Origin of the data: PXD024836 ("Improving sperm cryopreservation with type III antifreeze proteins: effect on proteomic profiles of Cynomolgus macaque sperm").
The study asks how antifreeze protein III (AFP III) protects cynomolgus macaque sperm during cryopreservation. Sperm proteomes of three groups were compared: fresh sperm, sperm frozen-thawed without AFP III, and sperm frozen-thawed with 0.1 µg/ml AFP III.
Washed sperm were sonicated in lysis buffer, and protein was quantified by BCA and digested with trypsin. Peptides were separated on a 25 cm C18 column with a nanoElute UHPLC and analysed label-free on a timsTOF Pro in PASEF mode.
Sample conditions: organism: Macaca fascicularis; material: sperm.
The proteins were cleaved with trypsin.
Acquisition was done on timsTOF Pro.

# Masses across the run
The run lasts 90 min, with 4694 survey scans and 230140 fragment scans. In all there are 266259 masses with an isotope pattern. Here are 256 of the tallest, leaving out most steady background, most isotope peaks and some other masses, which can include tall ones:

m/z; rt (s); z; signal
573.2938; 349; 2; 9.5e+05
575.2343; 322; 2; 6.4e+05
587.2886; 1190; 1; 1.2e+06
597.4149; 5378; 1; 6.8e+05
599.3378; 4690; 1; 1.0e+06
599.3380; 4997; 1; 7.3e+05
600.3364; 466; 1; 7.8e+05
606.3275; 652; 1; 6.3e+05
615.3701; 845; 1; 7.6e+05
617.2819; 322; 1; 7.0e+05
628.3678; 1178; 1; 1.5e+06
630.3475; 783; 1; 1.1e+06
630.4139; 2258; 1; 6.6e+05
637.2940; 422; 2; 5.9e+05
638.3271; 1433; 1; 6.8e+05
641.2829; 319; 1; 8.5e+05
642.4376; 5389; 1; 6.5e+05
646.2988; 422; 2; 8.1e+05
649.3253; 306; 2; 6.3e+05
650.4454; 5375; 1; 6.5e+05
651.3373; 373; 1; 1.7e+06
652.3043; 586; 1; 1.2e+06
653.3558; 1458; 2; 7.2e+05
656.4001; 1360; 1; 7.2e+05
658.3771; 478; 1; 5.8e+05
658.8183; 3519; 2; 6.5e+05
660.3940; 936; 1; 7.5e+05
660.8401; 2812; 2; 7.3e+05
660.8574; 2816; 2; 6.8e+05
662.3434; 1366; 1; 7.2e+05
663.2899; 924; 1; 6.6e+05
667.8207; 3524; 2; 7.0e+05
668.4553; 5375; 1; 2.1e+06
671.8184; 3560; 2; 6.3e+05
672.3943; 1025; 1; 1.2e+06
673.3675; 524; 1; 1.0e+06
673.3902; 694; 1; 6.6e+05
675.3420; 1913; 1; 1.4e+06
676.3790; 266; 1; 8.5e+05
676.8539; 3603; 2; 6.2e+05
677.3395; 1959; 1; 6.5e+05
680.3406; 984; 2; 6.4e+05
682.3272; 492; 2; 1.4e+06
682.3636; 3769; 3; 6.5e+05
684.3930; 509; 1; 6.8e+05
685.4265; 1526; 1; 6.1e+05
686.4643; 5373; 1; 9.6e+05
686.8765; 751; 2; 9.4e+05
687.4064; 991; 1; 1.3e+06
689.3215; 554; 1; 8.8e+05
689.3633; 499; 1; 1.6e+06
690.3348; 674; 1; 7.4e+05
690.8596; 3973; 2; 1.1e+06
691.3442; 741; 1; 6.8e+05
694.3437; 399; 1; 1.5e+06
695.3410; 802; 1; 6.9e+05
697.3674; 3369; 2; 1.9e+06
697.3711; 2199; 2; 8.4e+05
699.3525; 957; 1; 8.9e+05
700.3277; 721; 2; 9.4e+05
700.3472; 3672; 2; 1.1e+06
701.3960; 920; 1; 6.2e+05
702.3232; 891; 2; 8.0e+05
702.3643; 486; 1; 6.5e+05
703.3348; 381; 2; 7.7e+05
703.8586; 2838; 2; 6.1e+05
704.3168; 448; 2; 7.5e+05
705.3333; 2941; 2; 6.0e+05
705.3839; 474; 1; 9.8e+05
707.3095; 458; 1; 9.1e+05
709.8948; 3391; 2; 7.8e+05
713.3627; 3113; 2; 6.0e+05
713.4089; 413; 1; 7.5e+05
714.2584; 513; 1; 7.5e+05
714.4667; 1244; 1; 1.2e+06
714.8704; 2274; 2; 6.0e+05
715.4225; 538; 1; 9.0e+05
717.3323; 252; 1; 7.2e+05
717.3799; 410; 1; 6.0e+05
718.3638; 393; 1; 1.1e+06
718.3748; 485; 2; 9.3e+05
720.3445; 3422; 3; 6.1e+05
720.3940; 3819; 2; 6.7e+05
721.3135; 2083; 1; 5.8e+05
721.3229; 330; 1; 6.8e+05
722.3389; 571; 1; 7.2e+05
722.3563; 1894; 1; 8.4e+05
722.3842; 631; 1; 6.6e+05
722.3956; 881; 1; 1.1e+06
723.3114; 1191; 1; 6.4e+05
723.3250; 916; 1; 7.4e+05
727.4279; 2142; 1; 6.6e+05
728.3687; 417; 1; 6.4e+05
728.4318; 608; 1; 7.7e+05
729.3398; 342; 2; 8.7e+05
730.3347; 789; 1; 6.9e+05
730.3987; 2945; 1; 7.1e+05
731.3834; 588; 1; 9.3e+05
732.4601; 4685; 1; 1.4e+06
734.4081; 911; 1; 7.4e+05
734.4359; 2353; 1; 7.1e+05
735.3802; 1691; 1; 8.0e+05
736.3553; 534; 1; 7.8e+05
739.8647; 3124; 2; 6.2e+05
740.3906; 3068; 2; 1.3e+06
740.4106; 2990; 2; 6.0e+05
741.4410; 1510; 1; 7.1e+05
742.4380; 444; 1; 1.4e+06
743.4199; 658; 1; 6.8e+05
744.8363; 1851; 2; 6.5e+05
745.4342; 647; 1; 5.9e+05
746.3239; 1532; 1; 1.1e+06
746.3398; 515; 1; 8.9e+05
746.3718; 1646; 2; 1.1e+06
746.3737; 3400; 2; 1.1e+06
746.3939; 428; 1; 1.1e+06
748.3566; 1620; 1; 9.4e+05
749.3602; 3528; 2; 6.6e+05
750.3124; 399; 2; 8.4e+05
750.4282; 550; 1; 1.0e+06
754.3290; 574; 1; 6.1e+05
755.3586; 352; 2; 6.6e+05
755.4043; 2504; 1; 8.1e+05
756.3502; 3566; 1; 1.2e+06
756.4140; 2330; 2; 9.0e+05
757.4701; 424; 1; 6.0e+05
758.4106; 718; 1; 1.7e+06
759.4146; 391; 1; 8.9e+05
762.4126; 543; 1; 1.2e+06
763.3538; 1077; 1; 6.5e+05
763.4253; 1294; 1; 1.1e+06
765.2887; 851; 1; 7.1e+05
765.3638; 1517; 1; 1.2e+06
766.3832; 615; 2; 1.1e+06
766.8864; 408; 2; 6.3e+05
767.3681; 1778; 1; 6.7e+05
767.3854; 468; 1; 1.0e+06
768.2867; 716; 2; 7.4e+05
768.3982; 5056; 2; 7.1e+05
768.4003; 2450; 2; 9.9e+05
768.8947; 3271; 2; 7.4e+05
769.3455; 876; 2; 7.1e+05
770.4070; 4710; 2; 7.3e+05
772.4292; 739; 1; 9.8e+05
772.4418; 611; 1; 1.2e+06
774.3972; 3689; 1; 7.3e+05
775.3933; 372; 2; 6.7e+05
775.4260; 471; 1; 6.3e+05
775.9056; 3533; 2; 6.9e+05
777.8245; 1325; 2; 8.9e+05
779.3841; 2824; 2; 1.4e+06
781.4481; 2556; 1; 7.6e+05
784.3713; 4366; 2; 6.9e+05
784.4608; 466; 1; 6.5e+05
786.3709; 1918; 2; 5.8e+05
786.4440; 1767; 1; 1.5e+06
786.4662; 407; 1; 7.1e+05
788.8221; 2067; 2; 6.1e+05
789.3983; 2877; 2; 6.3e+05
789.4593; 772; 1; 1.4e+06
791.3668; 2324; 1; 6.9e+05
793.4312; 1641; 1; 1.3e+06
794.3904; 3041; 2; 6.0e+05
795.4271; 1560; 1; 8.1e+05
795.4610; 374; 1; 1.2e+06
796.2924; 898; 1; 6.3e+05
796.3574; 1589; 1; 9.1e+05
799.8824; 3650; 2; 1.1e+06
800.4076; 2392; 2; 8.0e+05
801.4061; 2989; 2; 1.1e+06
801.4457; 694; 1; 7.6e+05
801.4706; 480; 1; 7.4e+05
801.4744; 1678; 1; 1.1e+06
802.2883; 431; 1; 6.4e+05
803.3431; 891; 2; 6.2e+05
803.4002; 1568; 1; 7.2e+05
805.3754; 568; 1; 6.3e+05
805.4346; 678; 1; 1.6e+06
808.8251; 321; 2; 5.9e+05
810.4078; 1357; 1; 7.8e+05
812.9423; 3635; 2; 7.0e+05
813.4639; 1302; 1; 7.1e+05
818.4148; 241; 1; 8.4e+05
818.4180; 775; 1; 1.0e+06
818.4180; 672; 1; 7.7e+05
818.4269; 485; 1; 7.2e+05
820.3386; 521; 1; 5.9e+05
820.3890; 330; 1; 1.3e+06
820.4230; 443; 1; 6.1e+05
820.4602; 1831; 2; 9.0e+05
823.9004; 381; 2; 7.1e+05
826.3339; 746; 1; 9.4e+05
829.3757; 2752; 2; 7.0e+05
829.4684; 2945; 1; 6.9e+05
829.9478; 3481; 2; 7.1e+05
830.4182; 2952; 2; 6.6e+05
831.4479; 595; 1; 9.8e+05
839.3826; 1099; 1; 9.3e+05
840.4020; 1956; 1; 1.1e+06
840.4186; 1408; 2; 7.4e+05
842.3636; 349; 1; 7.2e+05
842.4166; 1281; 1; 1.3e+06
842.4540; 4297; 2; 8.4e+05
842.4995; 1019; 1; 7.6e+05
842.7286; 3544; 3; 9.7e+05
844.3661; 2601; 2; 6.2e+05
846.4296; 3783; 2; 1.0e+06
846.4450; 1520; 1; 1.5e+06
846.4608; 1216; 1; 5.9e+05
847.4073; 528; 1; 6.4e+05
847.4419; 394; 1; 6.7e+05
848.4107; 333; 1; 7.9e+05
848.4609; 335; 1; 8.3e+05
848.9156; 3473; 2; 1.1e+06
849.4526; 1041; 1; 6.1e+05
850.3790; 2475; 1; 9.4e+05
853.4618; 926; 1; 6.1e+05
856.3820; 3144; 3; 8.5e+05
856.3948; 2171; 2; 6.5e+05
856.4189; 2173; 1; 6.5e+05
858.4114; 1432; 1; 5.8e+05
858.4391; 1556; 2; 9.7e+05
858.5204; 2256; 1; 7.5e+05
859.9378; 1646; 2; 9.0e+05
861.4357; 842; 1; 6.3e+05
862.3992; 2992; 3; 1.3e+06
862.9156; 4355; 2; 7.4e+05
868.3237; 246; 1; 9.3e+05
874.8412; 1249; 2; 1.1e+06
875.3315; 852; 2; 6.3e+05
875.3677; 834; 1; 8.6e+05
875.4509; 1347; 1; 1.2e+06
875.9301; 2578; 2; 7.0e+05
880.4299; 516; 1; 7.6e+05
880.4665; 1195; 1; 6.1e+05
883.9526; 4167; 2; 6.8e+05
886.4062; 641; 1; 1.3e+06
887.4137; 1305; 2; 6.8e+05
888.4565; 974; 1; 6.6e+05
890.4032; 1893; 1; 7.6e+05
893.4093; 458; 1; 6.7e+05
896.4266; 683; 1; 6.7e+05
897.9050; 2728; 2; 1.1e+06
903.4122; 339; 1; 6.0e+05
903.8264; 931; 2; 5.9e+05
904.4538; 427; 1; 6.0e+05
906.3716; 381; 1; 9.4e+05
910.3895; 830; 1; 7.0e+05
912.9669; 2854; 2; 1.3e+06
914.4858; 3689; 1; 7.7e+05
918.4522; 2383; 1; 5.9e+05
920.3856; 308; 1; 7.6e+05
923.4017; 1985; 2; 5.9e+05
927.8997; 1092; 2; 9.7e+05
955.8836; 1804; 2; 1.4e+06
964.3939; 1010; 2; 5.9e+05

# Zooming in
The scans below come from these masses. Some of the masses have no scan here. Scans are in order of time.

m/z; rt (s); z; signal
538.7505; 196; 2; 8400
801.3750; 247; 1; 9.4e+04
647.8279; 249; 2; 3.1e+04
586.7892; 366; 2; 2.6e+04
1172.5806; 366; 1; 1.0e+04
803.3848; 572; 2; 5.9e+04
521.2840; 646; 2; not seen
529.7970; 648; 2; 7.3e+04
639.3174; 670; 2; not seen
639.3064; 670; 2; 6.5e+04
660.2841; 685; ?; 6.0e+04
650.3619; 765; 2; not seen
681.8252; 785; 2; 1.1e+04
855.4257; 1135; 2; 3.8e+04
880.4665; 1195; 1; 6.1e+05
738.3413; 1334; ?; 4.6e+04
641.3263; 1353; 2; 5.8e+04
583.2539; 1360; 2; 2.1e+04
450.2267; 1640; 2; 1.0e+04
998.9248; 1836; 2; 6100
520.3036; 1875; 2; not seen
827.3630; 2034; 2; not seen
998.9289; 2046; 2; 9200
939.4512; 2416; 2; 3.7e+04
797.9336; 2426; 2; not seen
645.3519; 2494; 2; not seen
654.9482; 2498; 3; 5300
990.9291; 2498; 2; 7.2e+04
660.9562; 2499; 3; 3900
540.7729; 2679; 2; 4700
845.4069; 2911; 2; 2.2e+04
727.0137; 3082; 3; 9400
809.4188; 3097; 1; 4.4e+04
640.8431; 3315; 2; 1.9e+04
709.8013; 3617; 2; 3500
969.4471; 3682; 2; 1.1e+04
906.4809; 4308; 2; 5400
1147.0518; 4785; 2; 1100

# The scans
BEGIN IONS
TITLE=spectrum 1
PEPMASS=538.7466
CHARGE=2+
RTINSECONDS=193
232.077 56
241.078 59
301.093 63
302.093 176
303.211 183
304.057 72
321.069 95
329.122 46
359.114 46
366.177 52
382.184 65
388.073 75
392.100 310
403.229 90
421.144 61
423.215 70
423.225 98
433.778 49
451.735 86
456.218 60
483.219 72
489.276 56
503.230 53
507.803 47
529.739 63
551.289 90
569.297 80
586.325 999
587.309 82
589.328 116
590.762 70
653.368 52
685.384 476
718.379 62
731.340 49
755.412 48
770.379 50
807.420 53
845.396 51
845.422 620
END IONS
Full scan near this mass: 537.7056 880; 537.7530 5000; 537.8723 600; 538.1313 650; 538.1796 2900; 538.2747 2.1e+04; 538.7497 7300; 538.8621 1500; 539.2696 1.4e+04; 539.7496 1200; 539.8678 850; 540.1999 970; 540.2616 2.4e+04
Candidate sequences: {"AC(+57.02)C(+57.02)VPADKR": 0.99}
Assignments:
mz,ion
232.077,b2
303.211,y2
392.100,b3
423.215,y7++
489.276,y4
503.230,y8++
529.739,precursor-H2O++
569.297,y5-NH3
586.325,y5
845.422,y7

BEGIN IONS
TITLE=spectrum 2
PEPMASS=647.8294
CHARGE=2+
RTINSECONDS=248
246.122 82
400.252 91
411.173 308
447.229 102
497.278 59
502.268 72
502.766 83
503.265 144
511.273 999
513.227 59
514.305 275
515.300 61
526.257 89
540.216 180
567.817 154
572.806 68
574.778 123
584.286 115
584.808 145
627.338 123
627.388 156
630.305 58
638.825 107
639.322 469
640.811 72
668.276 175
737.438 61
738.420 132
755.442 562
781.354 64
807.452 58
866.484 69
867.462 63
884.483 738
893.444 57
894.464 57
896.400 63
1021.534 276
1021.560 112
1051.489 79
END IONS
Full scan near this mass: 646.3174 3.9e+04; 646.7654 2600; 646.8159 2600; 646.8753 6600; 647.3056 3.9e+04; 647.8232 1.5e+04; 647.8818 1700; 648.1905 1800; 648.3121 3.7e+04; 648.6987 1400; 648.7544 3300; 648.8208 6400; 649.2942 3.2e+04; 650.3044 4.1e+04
Candidate sequences: {"C(+57.02)IHEQLNRPK": 0.99}
Assignments:
mz,ion
246.122,a2
411.173,b3
497.278,y4-NH3
502.268,y8-H2O++
502.766,y8-NH3++
511.273,y8++
514.305,y4
526.257,b8++
540.216,b4
567.817,y9++
574.778,b9++
627.388,y5
638.825,precursor-H2O++
639.322,precursor-NH3++
668.276,b5
738.420,y6-NH3
755.442,y6
781.354,b6
866.484,y7-H2O
867.462,y7-NH3
884.483,y7
1021.560,y8
1051.489,b8

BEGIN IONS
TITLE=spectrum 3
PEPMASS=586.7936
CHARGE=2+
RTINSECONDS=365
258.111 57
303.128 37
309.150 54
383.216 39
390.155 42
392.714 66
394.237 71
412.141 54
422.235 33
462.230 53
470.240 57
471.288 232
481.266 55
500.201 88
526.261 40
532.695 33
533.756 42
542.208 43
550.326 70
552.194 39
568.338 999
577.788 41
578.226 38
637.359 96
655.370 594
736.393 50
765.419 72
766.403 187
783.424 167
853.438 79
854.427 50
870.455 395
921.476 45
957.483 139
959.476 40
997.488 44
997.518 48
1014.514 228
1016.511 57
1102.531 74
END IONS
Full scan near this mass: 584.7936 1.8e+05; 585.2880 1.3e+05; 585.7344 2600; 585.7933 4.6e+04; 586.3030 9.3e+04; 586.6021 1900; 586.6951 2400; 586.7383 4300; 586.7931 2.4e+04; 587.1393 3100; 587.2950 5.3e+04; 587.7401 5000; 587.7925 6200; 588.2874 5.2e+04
Candidate sequences: {"ASGSSQSPPNLK": 0.99}
Assignments:
mz,ion
303.128,b4
309.150,internal PPN
383.216,y7-H2O++
390.155,b5
422.235,internal PPNL
470.240,y9-H2O++
471.288,y4
500.201,b6-H2O
568.338,y5
577.788,precursor-H2O++
637.359,y6-H2O
655.370,y6
765.419,y7-H2O
766.403,y7-NH3
783.424,y7
853.438,y8-NH3
870.455,y8
957.483,y9
997.488,y10-NH3
1014.514,y10

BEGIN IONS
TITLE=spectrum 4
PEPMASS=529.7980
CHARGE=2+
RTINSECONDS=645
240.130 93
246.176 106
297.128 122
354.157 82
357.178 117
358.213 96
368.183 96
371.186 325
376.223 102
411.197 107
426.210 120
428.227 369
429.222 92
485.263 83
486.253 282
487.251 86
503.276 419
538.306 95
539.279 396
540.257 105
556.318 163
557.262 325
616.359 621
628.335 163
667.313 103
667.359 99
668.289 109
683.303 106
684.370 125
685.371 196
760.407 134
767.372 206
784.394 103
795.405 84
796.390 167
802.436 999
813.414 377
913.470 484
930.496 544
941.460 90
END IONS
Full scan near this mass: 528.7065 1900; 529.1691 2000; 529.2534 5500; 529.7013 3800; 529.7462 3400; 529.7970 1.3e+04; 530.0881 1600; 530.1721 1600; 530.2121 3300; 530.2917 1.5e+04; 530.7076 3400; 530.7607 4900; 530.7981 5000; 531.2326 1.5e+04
Candidate sequences: {"KQWLQEVK": 0.99}
Assignments:
mz,ion
240.130,b2-NH3
246.176,y2
371.186,internal LQE
426.210,b3-NH3
428.227,internal QWL
485.263,y4-H2O
486.253,y4-NH3
503.276,y4
538.306,b4-H2O
556.318,b4
557.262,internal WLQE
616.359,y5
684.370,b5
795.405,b6-H2O
796.390,b6-NH3
802.436,y6
813.414,b6
913.470,y7-NH3
930.496,y7

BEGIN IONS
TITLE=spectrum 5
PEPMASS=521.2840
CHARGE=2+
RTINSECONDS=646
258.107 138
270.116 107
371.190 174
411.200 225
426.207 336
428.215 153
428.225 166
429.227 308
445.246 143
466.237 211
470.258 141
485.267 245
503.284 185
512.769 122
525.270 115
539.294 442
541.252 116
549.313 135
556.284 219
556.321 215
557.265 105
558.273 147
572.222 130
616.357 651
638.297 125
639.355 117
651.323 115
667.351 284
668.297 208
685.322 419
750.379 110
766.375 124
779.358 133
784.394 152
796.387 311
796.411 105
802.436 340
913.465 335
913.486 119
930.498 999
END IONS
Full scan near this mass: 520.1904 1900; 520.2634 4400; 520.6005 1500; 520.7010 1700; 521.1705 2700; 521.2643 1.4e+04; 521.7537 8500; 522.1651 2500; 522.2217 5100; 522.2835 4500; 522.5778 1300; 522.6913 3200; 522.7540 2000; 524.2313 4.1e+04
Compared with scan 4, the neutral mass is about 17.03 Da lighter. Recurring here: that scan's y4, y5 and y6. Shifted by that mass: scan 4's b4 to 539.294, b5 to 667.351, b6 to 796.387, y7 to 913.486.
Candidate sequences: {"KQ(-17.03)WLQEVK": 0.65, "another sequence or form": 0.35}
Assignments:
mz,ion
371.190,internal LQE
411.200,internal Q(-17.03)WL
426.207,b3
428.225,internal WLQ
470.258,internal LQEV
485.267,y4-H2O
503.284,y4
512.769,precursor-NH3++
539.294,b4
557.265,internal WLQE
616.357,y5
639.355,a5
667.351,b5
779.358,b6-NH3
796.387,b6
802.436,y6
913.486,y7

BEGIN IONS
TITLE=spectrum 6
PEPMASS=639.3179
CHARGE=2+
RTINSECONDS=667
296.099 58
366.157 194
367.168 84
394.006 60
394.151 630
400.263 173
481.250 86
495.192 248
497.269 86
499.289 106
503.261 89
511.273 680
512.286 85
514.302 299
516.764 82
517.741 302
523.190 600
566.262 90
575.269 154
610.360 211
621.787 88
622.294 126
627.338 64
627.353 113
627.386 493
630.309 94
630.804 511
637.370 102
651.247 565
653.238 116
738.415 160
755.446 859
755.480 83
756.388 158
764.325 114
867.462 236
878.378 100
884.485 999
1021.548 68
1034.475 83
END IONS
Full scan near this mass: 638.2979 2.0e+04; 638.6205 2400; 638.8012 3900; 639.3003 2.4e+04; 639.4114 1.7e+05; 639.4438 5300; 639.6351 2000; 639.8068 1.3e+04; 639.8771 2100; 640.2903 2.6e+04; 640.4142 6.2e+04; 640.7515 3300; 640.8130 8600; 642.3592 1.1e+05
Relative to scan 2, the neutral mass is about 17.02 Da lighter. The peaks in common include scan 2's y4, y5, y6, y7, y8 and y8++. Shifted by that mass: that scan's b3 to 394.151, b4 to 523.190, b5 to 651.247, b6 to 764.325, b8 to 1034.475.
Candidate sequences: {"C(+39.99)IHEQLNRPK": 0.75, "another sequence or form": 0.25}
Assignments:
mz,ion
366.157,a3
394.151,b3
400.263,y3
497.269,y4-NH3
511.273,y8++
512.286,internal QLNR
514.302,y4
517.741,b8++
523.190,b4
566.262,b9++
610.360,y5-NH3
627.386,y5
630.309,precursor-H2O++
630.804,precursor-NH3++
651.247,b5
738.415,y6-NH3
755.446,y6
764.325,b6
867.462,y7-NH3
878.378,b7
884.485,y7
1021.548,y8
1034.475,b8

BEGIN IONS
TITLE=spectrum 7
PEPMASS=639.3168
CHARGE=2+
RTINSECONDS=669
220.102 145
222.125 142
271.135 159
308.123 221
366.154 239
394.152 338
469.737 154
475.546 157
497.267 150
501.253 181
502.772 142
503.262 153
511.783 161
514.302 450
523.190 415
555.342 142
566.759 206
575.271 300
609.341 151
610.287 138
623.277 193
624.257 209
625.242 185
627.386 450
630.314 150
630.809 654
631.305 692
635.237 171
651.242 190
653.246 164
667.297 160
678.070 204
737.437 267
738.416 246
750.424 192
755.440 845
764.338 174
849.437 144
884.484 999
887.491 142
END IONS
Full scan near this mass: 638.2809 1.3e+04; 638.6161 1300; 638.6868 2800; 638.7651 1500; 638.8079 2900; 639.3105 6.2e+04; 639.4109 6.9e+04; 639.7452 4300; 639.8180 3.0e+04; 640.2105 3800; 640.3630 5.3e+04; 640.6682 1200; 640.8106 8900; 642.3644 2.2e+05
Candidate sequences: {"C(+39.99)IHEQLNRPK": 0.40, "another sequence or form": 0.60}
Assignments:
mz,ion
366.154,a3
394.152,b3
514.302,y4
523.190,b4
627.386,y5
630.314,precursor-H2O++
630.809,precursor-NH3++
631.305,precursor-NH3++ iso1
651.242,b5
738.416,y6-NH3
755.440,y6
764.338,b6
884.484,y7

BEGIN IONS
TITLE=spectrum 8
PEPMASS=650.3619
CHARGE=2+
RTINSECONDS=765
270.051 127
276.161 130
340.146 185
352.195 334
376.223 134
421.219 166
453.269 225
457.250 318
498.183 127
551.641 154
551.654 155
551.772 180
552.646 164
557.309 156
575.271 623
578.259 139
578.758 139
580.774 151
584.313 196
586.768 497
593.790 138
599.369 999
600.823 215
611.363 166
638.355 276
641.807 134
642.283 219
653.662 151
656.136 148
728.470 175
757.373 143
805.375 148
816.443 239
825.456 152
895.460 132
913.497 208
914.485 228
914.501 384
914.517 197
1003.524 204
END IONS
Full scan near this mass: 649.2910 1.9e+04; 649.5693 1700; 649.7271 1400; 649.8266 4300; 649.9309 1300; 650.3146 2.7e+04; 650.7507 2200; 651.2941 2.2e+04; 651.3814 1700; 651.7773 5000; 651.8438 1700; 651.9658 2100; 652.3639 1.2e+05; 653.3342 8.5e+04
Candidate sequences: {"VSSLPLKPSDTR": 0.99}
Assignments:
mz,ion
276.161,y2
457.250,y8++
557.309,y10++
575.271,y5
600.823,y11++
816.443,y7
913.497,y8

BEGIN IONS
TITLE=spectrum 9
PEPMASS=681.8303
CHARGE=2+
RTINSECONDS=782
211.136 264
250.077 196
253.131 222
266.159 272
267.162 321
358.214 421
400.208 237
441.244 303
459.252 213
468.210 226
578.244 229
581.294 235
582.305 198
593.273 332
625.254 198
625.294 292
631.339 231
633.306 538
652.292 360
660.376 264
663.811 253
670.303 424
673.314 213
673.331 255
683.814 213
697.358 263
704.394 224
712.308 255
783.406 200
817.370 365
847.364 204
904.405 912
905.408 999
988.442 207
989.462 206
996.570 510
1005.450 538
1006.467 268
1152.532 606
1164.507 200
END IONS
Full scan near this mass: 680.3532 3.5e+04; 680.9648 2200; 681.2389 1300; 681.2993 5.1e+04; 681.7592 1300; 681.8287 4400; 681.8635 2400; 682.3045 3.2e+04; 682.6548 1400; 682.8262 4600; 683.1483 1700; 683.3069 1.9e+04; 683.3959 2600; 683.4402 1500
Candidate sequences: {"PLFTSFQEEHK": 0.99}
Assignments:
mz,ion
266.159,y2-H2O
358.214,b3
441.244,b4-H2O
459.252,b4
633.306,y10++
652.292,y5-H2O
670.303,y5
673.331,precursor-NH3++
817.370,y6
904.405,y7
905.408,y7 iso1
988.442,y8-NH3
1005.450,y8
1152.532,y9

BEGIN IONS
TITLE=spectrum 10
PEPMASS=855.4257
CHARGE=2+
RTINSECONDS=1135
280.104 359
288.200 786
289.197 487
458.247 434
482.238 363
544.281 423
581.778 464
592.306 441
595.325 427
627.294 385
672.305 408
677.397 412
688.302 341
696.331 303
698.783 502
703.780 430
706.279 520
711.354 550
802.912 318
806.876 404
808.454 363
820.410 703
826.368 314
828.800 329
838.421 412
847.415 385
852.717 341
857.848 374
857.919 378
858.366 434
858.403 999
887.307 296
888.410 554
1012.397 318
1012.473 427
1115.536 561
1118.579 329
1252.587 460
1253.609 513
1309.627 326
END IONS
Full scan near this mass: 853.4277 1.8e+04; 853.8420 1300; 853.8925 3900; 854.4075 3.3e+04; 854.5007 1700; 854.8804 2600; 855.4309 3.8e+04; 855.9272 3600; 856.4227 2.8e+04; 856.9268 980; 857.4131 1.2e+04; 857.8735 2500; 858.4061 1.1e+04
Candidate sequences: {"SGSIIHNLNNEQDIR": 0.70, "another sequence or form": 0.30}
Assignments:
mz,ion
288.200,y2
581.778,b11-NH3++
595.325,b6
802.912,y14-H2O++
888.410,y7
1115.536,y9
1252.587,y10

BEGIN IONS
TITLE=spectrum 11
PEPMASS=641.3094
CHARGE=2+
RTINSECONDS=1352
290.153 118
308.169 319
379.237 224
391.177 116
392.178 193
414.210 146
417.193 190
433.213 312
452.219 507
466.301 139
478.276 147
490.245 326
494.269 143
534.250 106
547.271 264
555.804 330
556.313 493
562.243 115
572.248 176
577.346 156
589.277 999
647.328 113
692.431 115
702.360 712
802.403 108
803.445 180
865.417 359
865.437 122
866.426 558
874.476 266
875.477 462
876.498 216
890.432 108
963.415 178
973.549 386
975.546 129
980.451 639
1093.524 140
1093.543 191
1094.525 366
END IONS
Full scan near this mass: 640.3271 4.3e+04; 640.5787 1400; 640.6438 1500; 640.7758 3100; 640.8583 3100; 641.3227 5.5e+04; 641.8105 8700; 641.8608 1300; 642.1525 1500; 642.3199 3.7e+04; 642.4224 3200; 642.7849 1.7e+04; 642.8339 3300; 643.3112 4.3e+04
Candidate sequences: {"STLDYLHYNR": 0.99}
Assignments:
mz,ion
392.178,internal LDY
414.210,internal YLH
417.193,b4
433.213,y6++
452.219,y3
547.271,y8++
562.243,b5-H2O
572.248,y4-NH3
589.277,y4
702.360,y5
865.437,y6
963.415,y7-NH3
980.451,y7
1093.543,y8

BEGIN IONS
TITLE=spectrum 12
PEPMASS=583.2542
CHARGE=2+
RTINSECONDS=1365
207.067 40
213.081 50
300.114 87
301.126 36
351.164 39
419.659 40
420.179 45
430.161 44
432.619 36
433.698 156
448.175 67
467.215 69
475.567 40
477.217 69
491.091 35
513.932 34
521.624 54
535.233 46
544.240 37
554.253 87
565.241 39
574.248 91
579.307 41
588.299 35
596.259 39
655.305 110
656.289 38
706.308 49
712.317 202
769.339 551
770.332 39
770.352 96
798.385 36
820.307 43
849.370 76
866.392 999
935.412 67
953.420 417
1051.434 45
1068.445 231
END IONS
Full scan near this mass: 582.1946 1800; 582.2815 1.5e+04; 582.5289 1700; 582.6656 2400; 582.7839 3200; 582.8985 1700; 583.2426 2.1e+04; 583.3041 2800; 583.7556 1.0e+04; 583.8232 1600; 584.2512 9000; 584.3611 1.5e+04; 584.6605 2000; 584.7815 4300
Candidate sequences: {"PDSPGGTSYER": 0.99}
Assignments:
mz,ion
213.081,b2
300.114,b3
433.698,y8++
467.215,y3
477.217,y9++
554.253,y4
574.248,precursor-H2O++
655.305,y5
712.317,y6
769.339,y7
849.370,y8-NH3
866.392,y8
935.412,y9-H2O
953.420,y9
1051.434,y10-NH3
1068.445,y10

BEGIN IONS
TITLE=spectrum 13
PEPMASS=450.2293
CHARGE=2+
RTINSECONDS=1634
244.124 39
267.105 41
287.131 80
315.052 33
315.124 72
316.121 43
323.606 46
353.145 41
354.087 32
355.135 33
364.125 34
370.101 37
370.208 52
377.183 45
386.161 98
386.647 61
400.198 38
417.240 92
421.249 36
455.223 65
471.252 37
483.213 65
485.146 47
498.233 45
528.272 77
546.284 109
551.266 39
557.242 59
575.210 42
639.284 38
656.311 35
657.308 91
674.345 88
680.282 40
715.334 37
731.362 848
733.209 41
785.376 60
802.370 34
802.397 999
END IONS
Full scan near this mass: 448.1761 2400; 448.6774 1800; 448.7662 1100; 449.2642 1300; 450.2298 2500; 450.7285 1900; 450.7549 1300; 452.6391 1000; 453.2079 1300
Candidate sequences: {"PAGQEIER": 0.99}
Assignments:
mz,ion
287.131,y2-NH3
315.124,internal GQE
386.161,internal AGQE
417.240,y3
455.223,a5
483.213,b5
528.272,y4-H2O
546.284,y4
657.308,y5-NH3
674.345,y5
731.362,y6
785.376,y7-NH3
802.397,y7

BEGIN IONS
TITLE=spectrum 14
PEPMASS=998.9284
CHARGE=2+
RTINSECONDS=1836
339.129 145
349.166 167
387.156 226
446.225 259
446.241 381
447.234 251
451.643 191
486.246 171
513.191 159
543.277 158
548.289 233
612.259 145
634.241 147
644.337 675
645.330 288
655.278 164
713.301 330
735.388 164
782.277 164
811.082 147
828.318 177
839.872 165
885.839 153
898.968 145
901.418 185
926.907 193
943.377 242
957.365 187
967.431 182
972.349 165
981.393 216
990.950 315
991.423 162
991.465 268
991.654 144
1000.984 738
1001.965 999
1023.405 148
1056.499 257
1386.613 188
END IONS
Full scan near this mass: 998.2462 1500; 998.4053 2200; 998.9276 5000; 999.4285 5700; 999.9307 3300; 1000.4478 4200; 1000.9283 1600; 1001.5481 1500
Candidate sequences: {"VGYYETDNYTM(+15.99)PTPAMK": 0.90}
Assignments:
mz,ion
446.241,y4
612.259,b5
644.337,y6
713.301,b6

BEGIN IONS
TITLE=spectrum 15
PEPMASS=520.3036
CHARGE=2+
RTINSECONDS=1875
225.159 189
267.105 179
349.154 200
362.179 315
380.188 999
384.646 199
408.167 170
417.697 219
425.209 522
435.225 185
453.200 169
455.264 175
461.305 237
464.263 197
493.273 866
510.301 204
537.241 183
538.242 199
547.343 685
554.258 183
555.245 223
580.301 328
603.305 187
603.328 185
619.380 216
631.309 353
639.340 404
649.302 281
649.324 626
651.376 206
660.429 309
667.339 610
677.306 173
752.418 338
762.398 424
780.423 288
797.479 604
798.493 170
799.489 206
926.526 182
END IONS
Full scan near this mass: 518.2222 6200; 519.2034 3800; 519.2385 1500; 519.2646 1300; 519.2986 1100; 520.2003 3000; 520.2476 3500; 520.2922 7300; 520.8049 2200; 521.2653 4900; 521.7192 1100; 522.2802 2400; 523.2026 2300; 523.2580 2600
Candidate sequences: {"IEHISSLIK": 0.95}
Assignments:
mz,ion
362.179,b3-H2O
380.188,b3
425.209,internal HISS
493.273,b4
547.343,y5
580.301,b5
639.340,a6
649.324,b6-H2O
660.429,y6
667.339,b6
762.398,b7-H2O
780.423,b7
797.479,y7
926.526,y8

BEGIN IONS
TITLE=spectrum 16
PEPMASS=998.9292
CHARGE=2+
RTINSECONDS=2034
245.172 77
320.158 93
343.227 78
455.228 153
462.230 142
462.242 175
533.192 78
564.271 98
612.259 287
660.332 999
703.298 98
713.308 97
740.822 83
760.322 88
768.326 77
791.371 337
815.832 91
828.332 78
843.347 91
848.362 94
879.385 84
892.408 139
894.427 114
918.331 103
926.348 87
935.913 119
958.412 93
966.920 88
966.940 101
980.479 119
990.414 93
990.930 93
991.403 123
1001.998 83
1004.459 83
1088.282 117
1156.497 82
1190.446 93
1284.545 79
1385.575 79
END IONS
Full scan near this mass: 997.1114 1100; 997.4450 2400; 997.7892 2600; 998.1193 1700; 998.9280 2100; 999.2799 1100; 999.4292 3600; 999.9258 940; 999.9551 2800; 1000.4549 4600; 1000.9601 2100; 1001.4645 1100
Candidate sequences: {"VGYYETDNYTMPTPAM(+15.99)K": 0.90}
Assignments:
mz,ion
320.158,b3
462.230,y4
612.259,b5
660.332,y6
713.308,b6
791.371,y7
828.332,b7
990.414,precursor-NH3++
1284.545,y11

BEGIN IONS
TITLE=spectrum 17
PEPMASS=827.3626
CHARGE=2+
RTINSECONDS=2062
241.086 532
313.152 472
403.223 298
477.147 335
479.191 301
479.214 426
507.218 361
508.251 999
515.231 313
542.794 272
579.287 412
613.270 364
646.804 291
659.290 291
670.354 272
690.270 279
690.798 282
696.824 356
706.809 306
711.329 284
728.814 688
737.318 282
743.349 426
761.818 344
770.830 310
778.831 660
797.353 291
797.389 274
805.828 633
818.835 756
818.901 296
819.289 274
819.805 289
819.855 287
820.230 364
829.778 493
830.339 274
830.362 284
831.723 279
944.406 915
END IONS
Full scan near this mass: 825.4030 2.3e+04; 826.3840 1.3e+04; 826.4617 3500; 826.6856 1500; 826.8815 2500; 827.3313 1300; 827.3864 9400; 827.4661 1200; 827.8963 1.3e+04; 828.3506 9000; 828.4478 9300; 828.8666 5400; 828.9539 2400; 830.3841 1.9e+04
Candidate sequences: {"PTGGPNWDSYATTMR": 0.85, "another sequence or form": 0.15}
Assignments:
mz,ion
313.152,b4
507.218,b6-NH3
508.251,y4
579.287,y5
690.798,y12-H2O++
778.831,y14++
944.406,y8

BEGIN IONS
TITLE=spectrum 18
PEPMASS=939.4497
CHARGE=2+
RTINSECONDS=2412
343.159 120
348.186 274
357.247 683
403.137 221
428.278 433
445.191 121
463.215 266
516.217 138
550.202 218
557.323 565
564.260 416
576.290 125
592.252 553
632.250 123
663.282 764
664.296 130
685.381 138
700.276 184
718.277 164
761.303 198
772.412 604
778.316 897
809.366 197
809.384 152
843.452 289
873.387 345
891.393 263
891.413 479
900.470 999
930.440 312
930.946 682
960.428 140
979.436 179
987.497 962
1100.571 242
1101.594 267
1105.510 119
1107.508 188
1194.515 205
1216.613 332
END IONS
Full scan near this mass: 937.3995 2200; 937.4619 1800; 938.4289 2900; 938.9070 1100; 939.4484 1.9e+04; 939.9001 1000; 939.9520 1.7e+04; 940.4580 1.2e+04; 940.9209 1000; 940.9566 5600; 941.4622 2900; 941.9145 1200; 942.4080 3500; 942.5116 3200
Candidate sequences: {"IFSDEADLSGASQEAPLK": 0.99}
Assignments:
mz,ion
348.186,b3
357.247,y3
428.278,y4
463.215,b4
557.323,y5
564.260,a5
592.252,b5
663.282,b6
685.381,y6
772.412,y7
778.316,b7
809.384,y16++
843.452,y8
873.387,b8-H2O
891.393,b8
900.470,y9
930.440,precursor-H2O++
930.946,precursor-NH3++
960.428,b9-H2O
987.497,y10
1100.571,y11

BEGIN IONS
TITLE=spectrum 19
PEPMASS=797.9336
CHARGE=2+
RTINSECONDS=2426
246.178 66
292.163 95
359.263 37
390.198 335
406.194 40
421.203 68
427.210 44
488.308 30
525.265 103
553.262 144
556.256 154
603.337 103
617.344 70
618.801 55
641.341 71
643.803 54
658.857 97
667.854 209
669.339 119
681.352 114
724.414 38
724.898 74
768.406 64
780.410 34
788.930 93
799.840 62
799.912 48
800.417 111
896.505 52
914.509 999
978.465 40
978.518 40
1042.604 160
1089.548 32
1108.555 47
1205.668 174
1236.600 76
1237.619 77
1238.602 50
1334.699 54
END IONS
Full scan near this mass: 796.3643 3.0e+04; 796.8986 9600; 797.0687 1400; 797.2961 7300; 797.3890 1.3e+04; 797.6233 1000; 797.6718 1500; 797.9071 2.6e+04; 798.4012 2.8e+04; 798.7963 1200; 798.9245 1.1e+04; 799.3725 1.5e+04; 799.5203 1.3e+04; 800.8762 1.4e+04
Candidate sequences: {"FLEYKPTVEEIVK": 0.99}
Assignments:
mz,ion
246.178,y2
292.163,internal YK
359.263,y3
390.198,b3
406.194,internal LEY
421.203,internal EYK
488.308,y4
525.265,a4
553.262,b4
556.256,internal PTVEE
603.337,y10++
617.344,y5
618.801,b10++
658.857,y11-H2O++
667.854,y11++
669.339,internal PTVEEI
681.352,b5
788.930,precursor-H2O++
800.417,y7-NH3
896.505,y8-H2O
914.509,y8
978.518,b8
1042.604,y9
1089.548,b9-H2O
1205.668,y10
1236.600,b10
1334.699,y11

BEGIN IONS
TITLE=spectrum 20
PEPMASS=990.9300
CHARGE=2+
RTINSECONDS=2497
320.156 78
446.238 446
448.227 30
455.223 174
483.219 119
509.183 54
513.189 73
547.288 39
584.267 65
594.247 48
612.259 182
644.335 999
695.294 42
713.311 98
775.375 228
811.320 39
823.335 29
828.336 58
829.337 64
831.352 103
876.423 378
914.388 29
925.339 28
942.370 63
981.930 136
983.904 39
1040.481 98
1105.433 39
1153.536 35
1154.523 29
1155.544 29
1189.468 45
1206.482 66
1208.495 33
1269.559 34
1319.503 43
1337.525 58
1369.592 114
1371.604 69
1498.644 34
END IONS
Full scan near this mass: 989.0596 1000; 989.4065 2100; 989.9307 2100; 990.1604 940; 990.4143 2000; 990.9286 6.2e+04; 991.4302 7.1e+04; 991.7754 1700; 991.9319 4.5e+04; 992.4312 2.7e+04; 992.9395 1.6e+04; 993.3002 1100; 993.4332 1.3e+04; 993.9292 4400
Relative to scan 14, this peptide measures about 16.00 Da lighter. Shared peaks include that scan's b5, b6, y4 and y6.
Candidate sequences: {"VGYYETDNYTMPTPAMK": 0.99}
Assignments:
mz,ion
320.156,b3
446.238,y4
455.223,a4
483.219,b4
509.183,internal YETD
513.189,internal GYYE
547.288,y5
584.267,a5
594.247,b5-H2O
612.259,b5
644.335,y6
695.294,b6-H2O
713.311,b6
775.375,y7
828.336,b7
831.352,y14++
876.423,y8
925.339,b8-NH3
942.370,b8
981.930,precursor-H2O++
1105.433,b9
1153.536,y10
1189.468,b10-NH3
1206.482,b10
1319.503,b11-H2O
1337.525,b11
1369.592,y12
1498.644,y13

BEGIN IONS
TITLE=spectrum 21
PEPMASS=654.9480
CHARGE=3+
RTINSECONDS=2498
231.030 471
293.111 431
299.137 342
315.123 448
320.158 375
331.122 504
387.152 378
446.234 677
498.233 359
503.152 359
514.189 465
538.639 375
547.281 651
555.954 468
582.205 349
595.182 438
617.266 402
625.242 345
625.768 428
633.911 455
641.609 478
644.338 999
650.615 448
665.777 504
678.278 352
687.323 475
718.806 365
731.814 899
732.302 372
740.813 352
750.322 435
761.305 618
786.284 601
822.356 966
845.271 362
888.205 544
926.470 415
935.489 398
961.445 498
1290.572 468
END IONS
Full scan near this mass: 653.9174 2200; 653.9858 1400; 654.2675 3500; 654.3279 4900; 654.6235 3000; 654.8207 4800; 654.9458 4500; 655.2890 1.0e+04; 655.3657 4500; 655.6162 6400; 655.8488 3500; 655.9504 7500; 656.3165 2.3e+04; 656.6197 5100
Candidate sequences: {"VGYYETDNYT(-18.01)MPTPAMK": 0.15, "VGYYET(-18.01)DNYTMPTPAMK": 0.10, "VGYYETD(-18.01)NYTMPTPAMK": 0.10, "VGYYE(-18.01)TDNYTMPTPAMK": 0.05, "another sequence or form": 0.60}
Too few site-determining ions to place the modification firmly.
Assignments (best match):
mz,ion
320.158,b3
331.122,internal TDN
446.234,y4
498.233,internal PTPAM
547.281,y5
617.266,y11-NH3++
625.768,y11++
644.338,y6
731.814,y13-H2O++
732.302,y13-NH3++
740.813,y13++
822.356,y14++

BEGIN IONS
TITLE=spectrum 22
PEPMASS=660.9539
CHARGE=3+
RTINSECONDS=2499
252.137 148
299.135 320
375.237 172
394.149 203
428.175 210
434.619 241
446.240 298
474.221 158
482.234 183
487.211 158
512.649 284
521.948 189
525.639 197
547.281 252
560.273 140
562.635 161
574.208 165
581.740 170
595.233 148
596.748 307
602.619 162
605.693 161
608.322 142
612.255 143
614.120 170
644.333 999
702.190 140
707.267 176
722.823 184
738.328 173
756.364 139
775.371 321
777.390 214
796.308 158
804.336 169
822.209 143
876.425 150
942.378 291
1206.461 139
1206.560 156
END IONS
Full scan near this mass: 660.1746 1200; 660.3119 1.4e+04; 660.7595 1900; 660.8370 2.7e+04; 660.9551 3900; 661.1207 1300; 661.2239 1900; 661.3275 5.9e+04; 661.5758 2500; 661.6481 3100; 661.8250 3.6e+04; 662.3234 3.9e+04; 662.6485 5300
Same neutral mass as scan 20, in a different charge state and at about the same time. Shared peaks include that scan's b5, b8, b10, y4, y5, y6, y7 and y8.
Candidate sequences: {"VGYYETDNYTMPTPAMK": 0.90}
Assignments:
mz,ion
446.240,y4
547.281,y5
612.255,b5
644.333,y6
775.371,y7
876.425,y8
942.378,b8
1206.461,b10

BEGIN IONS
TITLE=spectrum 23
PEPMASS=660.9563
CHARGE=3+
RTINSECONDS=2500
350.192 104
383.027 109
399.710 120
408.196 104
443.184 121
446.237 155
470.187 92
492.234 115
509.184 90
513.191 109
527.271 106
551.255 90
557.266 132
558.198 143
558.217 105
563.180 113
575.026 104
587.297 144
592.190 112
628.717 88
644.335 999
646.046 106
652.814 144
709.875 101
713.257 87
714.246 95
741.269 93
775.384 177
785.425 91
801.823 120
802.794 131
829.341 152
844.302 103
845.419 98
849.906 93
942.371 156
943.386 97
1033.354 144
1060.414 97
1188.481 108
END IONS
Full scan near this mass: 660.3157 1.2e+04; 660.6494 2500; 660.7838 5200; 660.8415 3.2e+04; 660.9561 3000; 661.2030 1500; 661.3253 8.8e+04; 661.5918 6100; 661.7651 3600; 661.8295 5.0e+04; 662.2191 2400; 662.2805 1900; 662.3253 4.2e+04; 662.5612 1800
The same neutral mass as scan 20, in a different charge state and at about the same time. Shared peaks include scan 20's b8, y4, y6 and y7.
Candidate sequences: {"VGYYETDNYTMPTPAMK": 0.90}
Assignments:
mz,ion
446.237,y4
509.184,internal YETD
644.335,y6
775.384,y7
942.371,b8
1188.481,b10-H2O

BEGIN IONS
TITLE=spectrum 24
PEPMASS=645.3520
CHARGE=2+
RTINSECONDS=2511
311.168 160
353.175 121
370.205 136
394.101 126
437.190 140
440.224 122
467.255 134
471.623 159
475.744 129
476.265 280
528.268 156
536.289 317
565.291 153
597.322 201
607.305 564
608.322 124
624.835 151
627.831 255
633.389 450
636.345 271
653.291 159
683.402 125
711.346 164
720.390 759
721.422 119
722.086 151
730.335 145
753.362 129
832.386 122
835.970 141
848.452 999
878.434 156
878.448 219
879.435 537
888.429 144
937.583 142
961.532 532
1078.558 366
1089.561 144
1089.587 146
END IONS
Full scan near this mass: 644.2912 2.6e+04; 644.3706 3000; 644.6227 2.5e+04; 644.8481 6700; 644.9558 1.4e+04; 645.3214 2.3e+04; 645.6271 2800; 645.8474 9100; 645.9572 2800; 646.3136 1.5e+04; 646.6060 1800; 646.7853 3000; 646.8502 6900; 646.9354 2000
Candidate sequences: {"VTQLQLMDTIK": 0.99}
Assignments:
mz,ion
311.168,b3-H2O
370.205,internal QLQ
476.265,y4
536.289,y9-H2O++
607.305,y5
636.345,precursor-H2O++
683.402,b6
720.390,y6
848.452,y7
961.532,y8
1089.587,y9

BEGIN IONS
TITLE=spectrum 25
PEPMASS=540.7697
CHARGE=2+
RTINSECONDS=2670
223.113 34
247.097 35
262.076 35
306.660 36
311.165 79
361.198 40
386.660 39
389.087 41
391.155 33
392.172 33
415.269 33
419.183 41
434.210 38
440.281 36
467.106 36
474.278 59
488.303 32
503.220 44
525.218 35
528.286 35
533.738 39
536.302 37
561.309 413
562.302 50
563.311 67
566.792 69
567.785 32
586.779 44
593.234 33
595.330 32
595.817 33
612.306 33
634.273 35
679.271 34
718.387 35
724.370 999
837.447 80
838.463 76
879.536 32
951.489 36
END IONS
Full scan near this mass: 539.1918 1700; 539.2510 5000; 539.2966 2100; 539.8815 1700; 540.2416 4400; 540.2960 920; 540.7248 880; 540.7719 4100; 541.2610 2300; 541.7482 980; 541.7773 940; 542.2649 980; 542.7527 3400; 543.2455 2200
Candidate sequences: {"EGGIYSLWR": 0.99}
Assignments:
mz,ion
361.198,y2
474.278,y3
561.309,y4
724.370,y5
837.447,y6
951.489,y8

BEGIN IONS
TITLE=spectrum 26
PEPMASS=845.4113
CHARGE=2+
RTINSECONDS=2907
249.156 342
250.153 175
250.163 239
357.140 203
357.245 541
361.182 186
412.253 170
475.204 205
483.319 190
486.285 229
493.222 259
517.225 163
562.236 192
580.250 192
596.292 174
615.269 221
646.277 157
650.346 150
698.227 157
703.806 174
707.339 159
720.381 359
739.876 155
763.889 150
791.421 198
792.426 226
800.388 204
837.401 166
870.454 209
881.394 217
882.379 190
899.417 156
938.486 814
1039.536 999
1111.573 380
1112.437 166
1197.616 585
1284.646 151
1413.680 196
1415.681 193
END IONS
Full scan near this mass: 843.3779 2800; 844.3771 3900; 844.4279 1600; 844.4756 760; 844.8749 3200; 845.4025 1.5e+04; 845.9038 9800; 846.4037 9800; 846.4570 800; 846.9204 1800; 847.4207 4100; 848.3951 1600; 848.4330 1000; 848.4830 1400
Candidate sequences: {"YLESSATFAAYEPLK": 0.99}
Assignments:
mz,ion
249.156,a2
357.245,y3
475.204,b4-H2O
486.285,y4
493.222,b4
562.236,b5-H2O
580.250,b5
707.339,y13++
720.381,y6
763.889,y14++
791.421,y7
881.394,b8-H2O
899.417,b8
938.486,y8
1039.536,y9
1197.616,y11
1284.646,y12
1413.680,y13

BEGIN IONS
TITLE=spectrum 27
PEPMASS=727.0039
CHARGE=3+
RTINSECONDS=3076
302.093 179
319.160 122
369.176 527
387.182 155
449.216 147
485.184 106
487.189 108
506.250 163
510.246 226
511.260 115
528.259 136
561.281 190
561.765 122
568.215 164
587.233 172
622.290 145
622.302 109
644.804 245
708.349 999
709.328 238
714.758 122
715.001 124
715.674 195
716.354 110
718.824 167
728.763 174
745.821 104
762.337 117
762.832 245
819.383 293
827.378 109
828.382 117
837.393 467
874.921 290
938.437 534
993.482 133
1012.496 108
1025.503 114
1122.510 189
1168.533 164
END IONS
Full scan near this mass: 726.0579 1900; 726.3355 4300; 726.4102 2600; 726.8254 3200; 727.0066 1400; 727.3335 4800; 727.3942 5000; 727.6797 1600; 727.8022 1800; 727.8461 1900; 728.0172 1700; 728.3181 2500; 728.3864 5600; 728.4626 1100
Candidate sequences: {"EGDILKPEEETTEFLEGDK": 0.99}
Assignments:
mz,ion
302.093,b3
319.160,y3
485.184,internal PEEE
506.250,b9++
510.246,b5-H2O
528.259,b5
561.281,y5
561.765,b10-H2O++
708.349,y6
762.337,y13++
819.383,y7-H2O
837.393,y7
938.437,y8
993.482,b9-H2O
1025.503,y18++
1122.510,b10-H2O
1168.533,y10

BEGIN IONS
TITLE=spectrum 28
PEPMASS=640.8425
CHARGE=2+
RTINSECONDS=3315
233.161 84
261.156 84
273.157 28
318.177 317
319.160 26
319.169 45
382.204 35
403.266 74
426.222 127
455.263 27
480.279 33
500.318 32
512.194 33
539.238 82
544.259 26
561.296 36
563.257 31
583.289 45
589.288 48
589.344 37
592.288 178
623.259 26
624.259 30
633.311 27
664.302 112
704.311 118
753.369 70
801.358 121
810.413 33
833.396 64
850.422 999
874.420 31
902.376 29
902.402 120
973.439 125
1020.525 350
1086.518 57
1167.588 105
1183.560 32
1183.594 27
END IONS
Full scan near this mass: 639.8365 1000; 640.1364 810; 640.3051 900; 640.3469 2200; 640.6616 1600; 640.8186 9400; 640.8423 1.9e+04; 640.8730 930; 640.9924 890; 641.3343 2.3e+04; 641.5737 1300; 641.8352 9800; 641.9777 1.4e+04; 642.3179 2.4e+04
Candidate sequences: {"IFGLPITNYDK": 0.99}
Assignments:
mz,ion
233.161,a2
261.156,b2
318.177,b3
539.238,y4
589.288,internal PITNY
623.259,y5-NH3
753.369,y6
833.396,y7-NH3
850.422,y7
1020.525,y9
1167.588,y10

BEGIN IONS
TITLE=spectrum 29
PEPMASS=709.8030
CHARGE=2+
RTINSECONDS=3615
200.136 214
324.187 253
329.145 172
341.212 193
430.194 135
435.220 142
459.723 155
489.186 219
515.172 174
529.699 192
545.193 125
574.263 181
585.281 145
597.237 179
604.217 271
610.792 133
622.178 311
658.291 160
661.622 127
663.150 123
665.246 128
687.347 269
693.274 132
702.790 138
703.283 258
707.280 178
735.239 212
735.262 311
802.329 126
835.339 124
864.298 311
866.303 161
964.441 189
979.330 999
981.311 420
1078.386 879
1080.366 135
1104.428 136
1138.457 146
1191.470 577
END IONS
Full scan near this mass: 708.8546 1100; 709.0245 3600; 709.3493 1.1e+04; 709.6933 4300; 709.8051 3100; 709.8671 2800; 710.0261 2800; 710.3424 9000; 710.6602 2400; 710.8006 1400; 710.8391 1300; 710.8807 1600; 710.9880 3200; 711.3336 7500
Candidate sequences: {"NILVDEMDMMHA": 0.99}
Assignments:
mz,ion
200.136,a2
324.187,b3-NH3
341.212,b3
489.186,y4
515.172,internal DMMH
604.217,y5
735.262,y6
864.298,y7
979.330,y8
1078.386,y9
1191.470,y10

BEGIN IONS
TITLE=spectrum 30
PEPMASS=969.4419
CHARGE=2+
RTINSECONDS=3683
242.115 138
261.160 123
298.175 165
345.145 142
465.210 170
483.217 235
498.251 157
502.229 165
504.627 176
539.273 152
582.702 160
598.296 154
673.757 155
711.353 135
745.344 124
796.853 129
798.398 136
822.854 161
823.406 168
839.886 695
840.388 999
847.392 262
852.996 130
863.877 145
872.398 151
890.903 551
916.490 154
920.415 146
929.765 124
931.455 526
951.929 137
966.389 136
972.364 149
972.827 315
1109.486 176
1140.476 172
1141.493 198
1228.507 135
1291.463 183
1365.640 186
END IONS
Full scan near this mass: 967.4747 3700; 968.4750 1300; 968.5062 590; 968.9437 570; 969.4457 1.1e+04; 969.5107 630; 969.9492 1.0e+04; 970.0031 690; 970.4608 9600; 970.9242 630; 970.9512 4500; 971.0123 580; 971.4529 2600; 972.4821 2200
Candidate sequences: {"ASTPGSPLSPTEYEHFFA": 0.60, "another sequence or form": 0.40}
Assignments:
mz,ion
242.115,b3-H2O
483.217,b6-H2O
711.353,b8
798.398,b9
839.886,y15++
840.388,y15++ iso1

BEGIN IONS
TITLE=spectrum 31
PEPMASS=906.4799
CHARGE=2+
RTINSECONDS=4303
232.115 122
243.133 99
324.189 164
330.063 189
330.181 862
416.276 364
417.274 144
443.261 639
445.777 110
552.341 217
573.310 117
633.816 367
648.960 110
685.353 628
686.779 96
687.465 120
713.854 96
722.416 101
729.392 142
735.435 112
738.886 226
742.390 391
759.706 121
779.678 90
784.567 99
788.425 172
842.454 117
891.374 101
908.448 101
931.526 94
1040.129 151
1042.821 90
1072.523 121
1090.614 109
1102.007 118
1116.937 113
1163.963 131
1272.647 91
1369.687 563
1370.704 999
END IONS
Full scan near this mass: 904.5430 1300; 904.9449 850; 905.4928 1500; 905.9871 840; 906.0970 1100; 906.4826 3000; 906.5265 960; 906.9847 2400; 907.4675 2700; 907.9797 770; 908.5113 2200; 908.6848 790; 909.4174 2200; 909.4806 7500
Candidate sequences: {"VVMIPSLDDIQQAINR": 0.85, "another sequence or form": 0.15}
Assignments:
mz,ion
330.181,b3
443.261,b4
685.353,y12++
722.416,b7-H2O
729.392,y6
1072.523,y9
1272.647,y11
1369.687,y12

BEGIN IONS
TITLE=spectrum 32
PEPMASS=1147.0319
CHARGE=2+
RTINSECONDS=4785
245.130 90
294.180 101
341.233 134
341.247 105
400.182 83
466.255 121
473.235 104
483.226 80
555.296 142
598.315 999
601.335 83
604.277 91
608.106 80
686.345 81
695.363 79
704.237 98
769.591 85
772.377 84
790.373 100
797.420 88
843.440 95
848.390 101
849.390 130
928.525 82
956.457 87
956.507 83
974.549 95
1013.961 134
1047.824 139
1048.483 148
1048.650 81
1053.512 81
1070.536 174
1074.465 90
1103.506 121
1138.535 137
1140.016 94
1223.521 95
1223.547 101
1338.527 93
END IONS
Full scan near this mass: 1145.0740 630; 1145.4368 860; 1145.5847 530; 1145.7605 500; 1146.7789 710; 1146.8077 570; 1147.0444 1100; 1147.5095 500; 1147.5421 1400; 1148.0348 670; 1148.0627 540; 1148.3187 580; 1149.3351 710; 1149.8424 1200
Candidate sequences: {"VVAVNDPFIDPEYMVYM(+15.99)FK": 0.85, "another sequence or form": 0.15}
Assignments:
mz,ion
294.180,y2
400.182,internal AVND
466.255,b5-NH3
473.235,internal DPFI
598.315,b6
604.277,y4
695.363,b7
848.390,y13++
1053.512,b10-NH3
1070.536,b10
1138.535,precursor-NH3++
1223.547,y9

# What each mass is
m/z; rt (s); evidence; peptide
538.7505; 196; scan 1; AC(+57.02)C(+57.02)VPADKR
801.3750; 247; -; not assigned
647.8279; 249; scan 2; C(+57.02)IHEQLNRPK
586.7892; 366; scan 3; ASGSSQSPPNLK
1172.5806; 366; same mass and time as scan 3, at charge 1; ASGSSQSPPNLK
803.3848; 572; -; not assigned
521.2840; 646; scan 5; KQ(-17.03)WLQEVK (uncertain)
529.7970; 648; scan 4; KQWLQEVK
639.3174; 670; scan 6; C(+39.99)IHEQLNRPK (uncertain)
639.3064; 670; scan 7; C(+39.99)IHEQLNRPK (only a guess)
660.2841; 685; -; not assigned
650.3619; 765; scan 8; VSSLPLKPSDTR
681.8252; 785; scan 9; PLFTSFQEEHK
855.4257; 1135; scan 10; SGSIIHNLNNEQDIR (uncertain)
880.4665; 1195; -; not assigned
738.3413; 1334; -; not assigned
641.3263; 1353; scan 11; STLDYLHYNR
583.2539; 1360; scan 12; PDSPGGTSYER
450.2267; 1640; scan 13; PAGQEIER
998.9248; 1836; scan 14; VGYYETDNYTM(+15.99)PTPAMK
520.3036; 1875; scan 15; IEHISSLIK
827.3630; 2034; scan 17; PTGGPNWDSYATTMR
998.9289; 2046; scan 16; VGYYETDNYTMPTPAM(+15.99)K
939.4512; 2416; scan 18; IFSDEADLSGASQEAPLK
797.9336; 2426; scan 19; FLEYKPTVEEIVK
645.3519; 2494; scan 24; VTQLQLMDTIK
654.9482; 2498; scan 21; VGYYETDNYT(-18.01)MPTPAMK (only a guess)
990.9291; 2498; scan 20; VGYYETDNYTMPTPAMK
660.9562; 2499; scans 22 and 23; VGYYETDNYTMPTPAMK
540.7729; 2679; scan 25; EGGIYSLWR
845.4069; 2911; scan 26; YLESSATFAAYEPLK
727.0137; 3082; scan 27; EGDILKPEEETTEFLEGDK
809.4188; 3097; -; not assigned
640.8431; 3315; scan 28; IFGLPITNYDK
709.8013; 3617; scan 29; NILVDEMDMMHA
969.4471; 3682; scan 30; ASTPGSPLSPTEYEHFFA (uncertain)
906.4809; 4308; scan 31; VVMIPSLDDIQQAINR
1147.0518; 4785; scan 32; VVAVNDPFIDPEYMVYM(+15.99)FK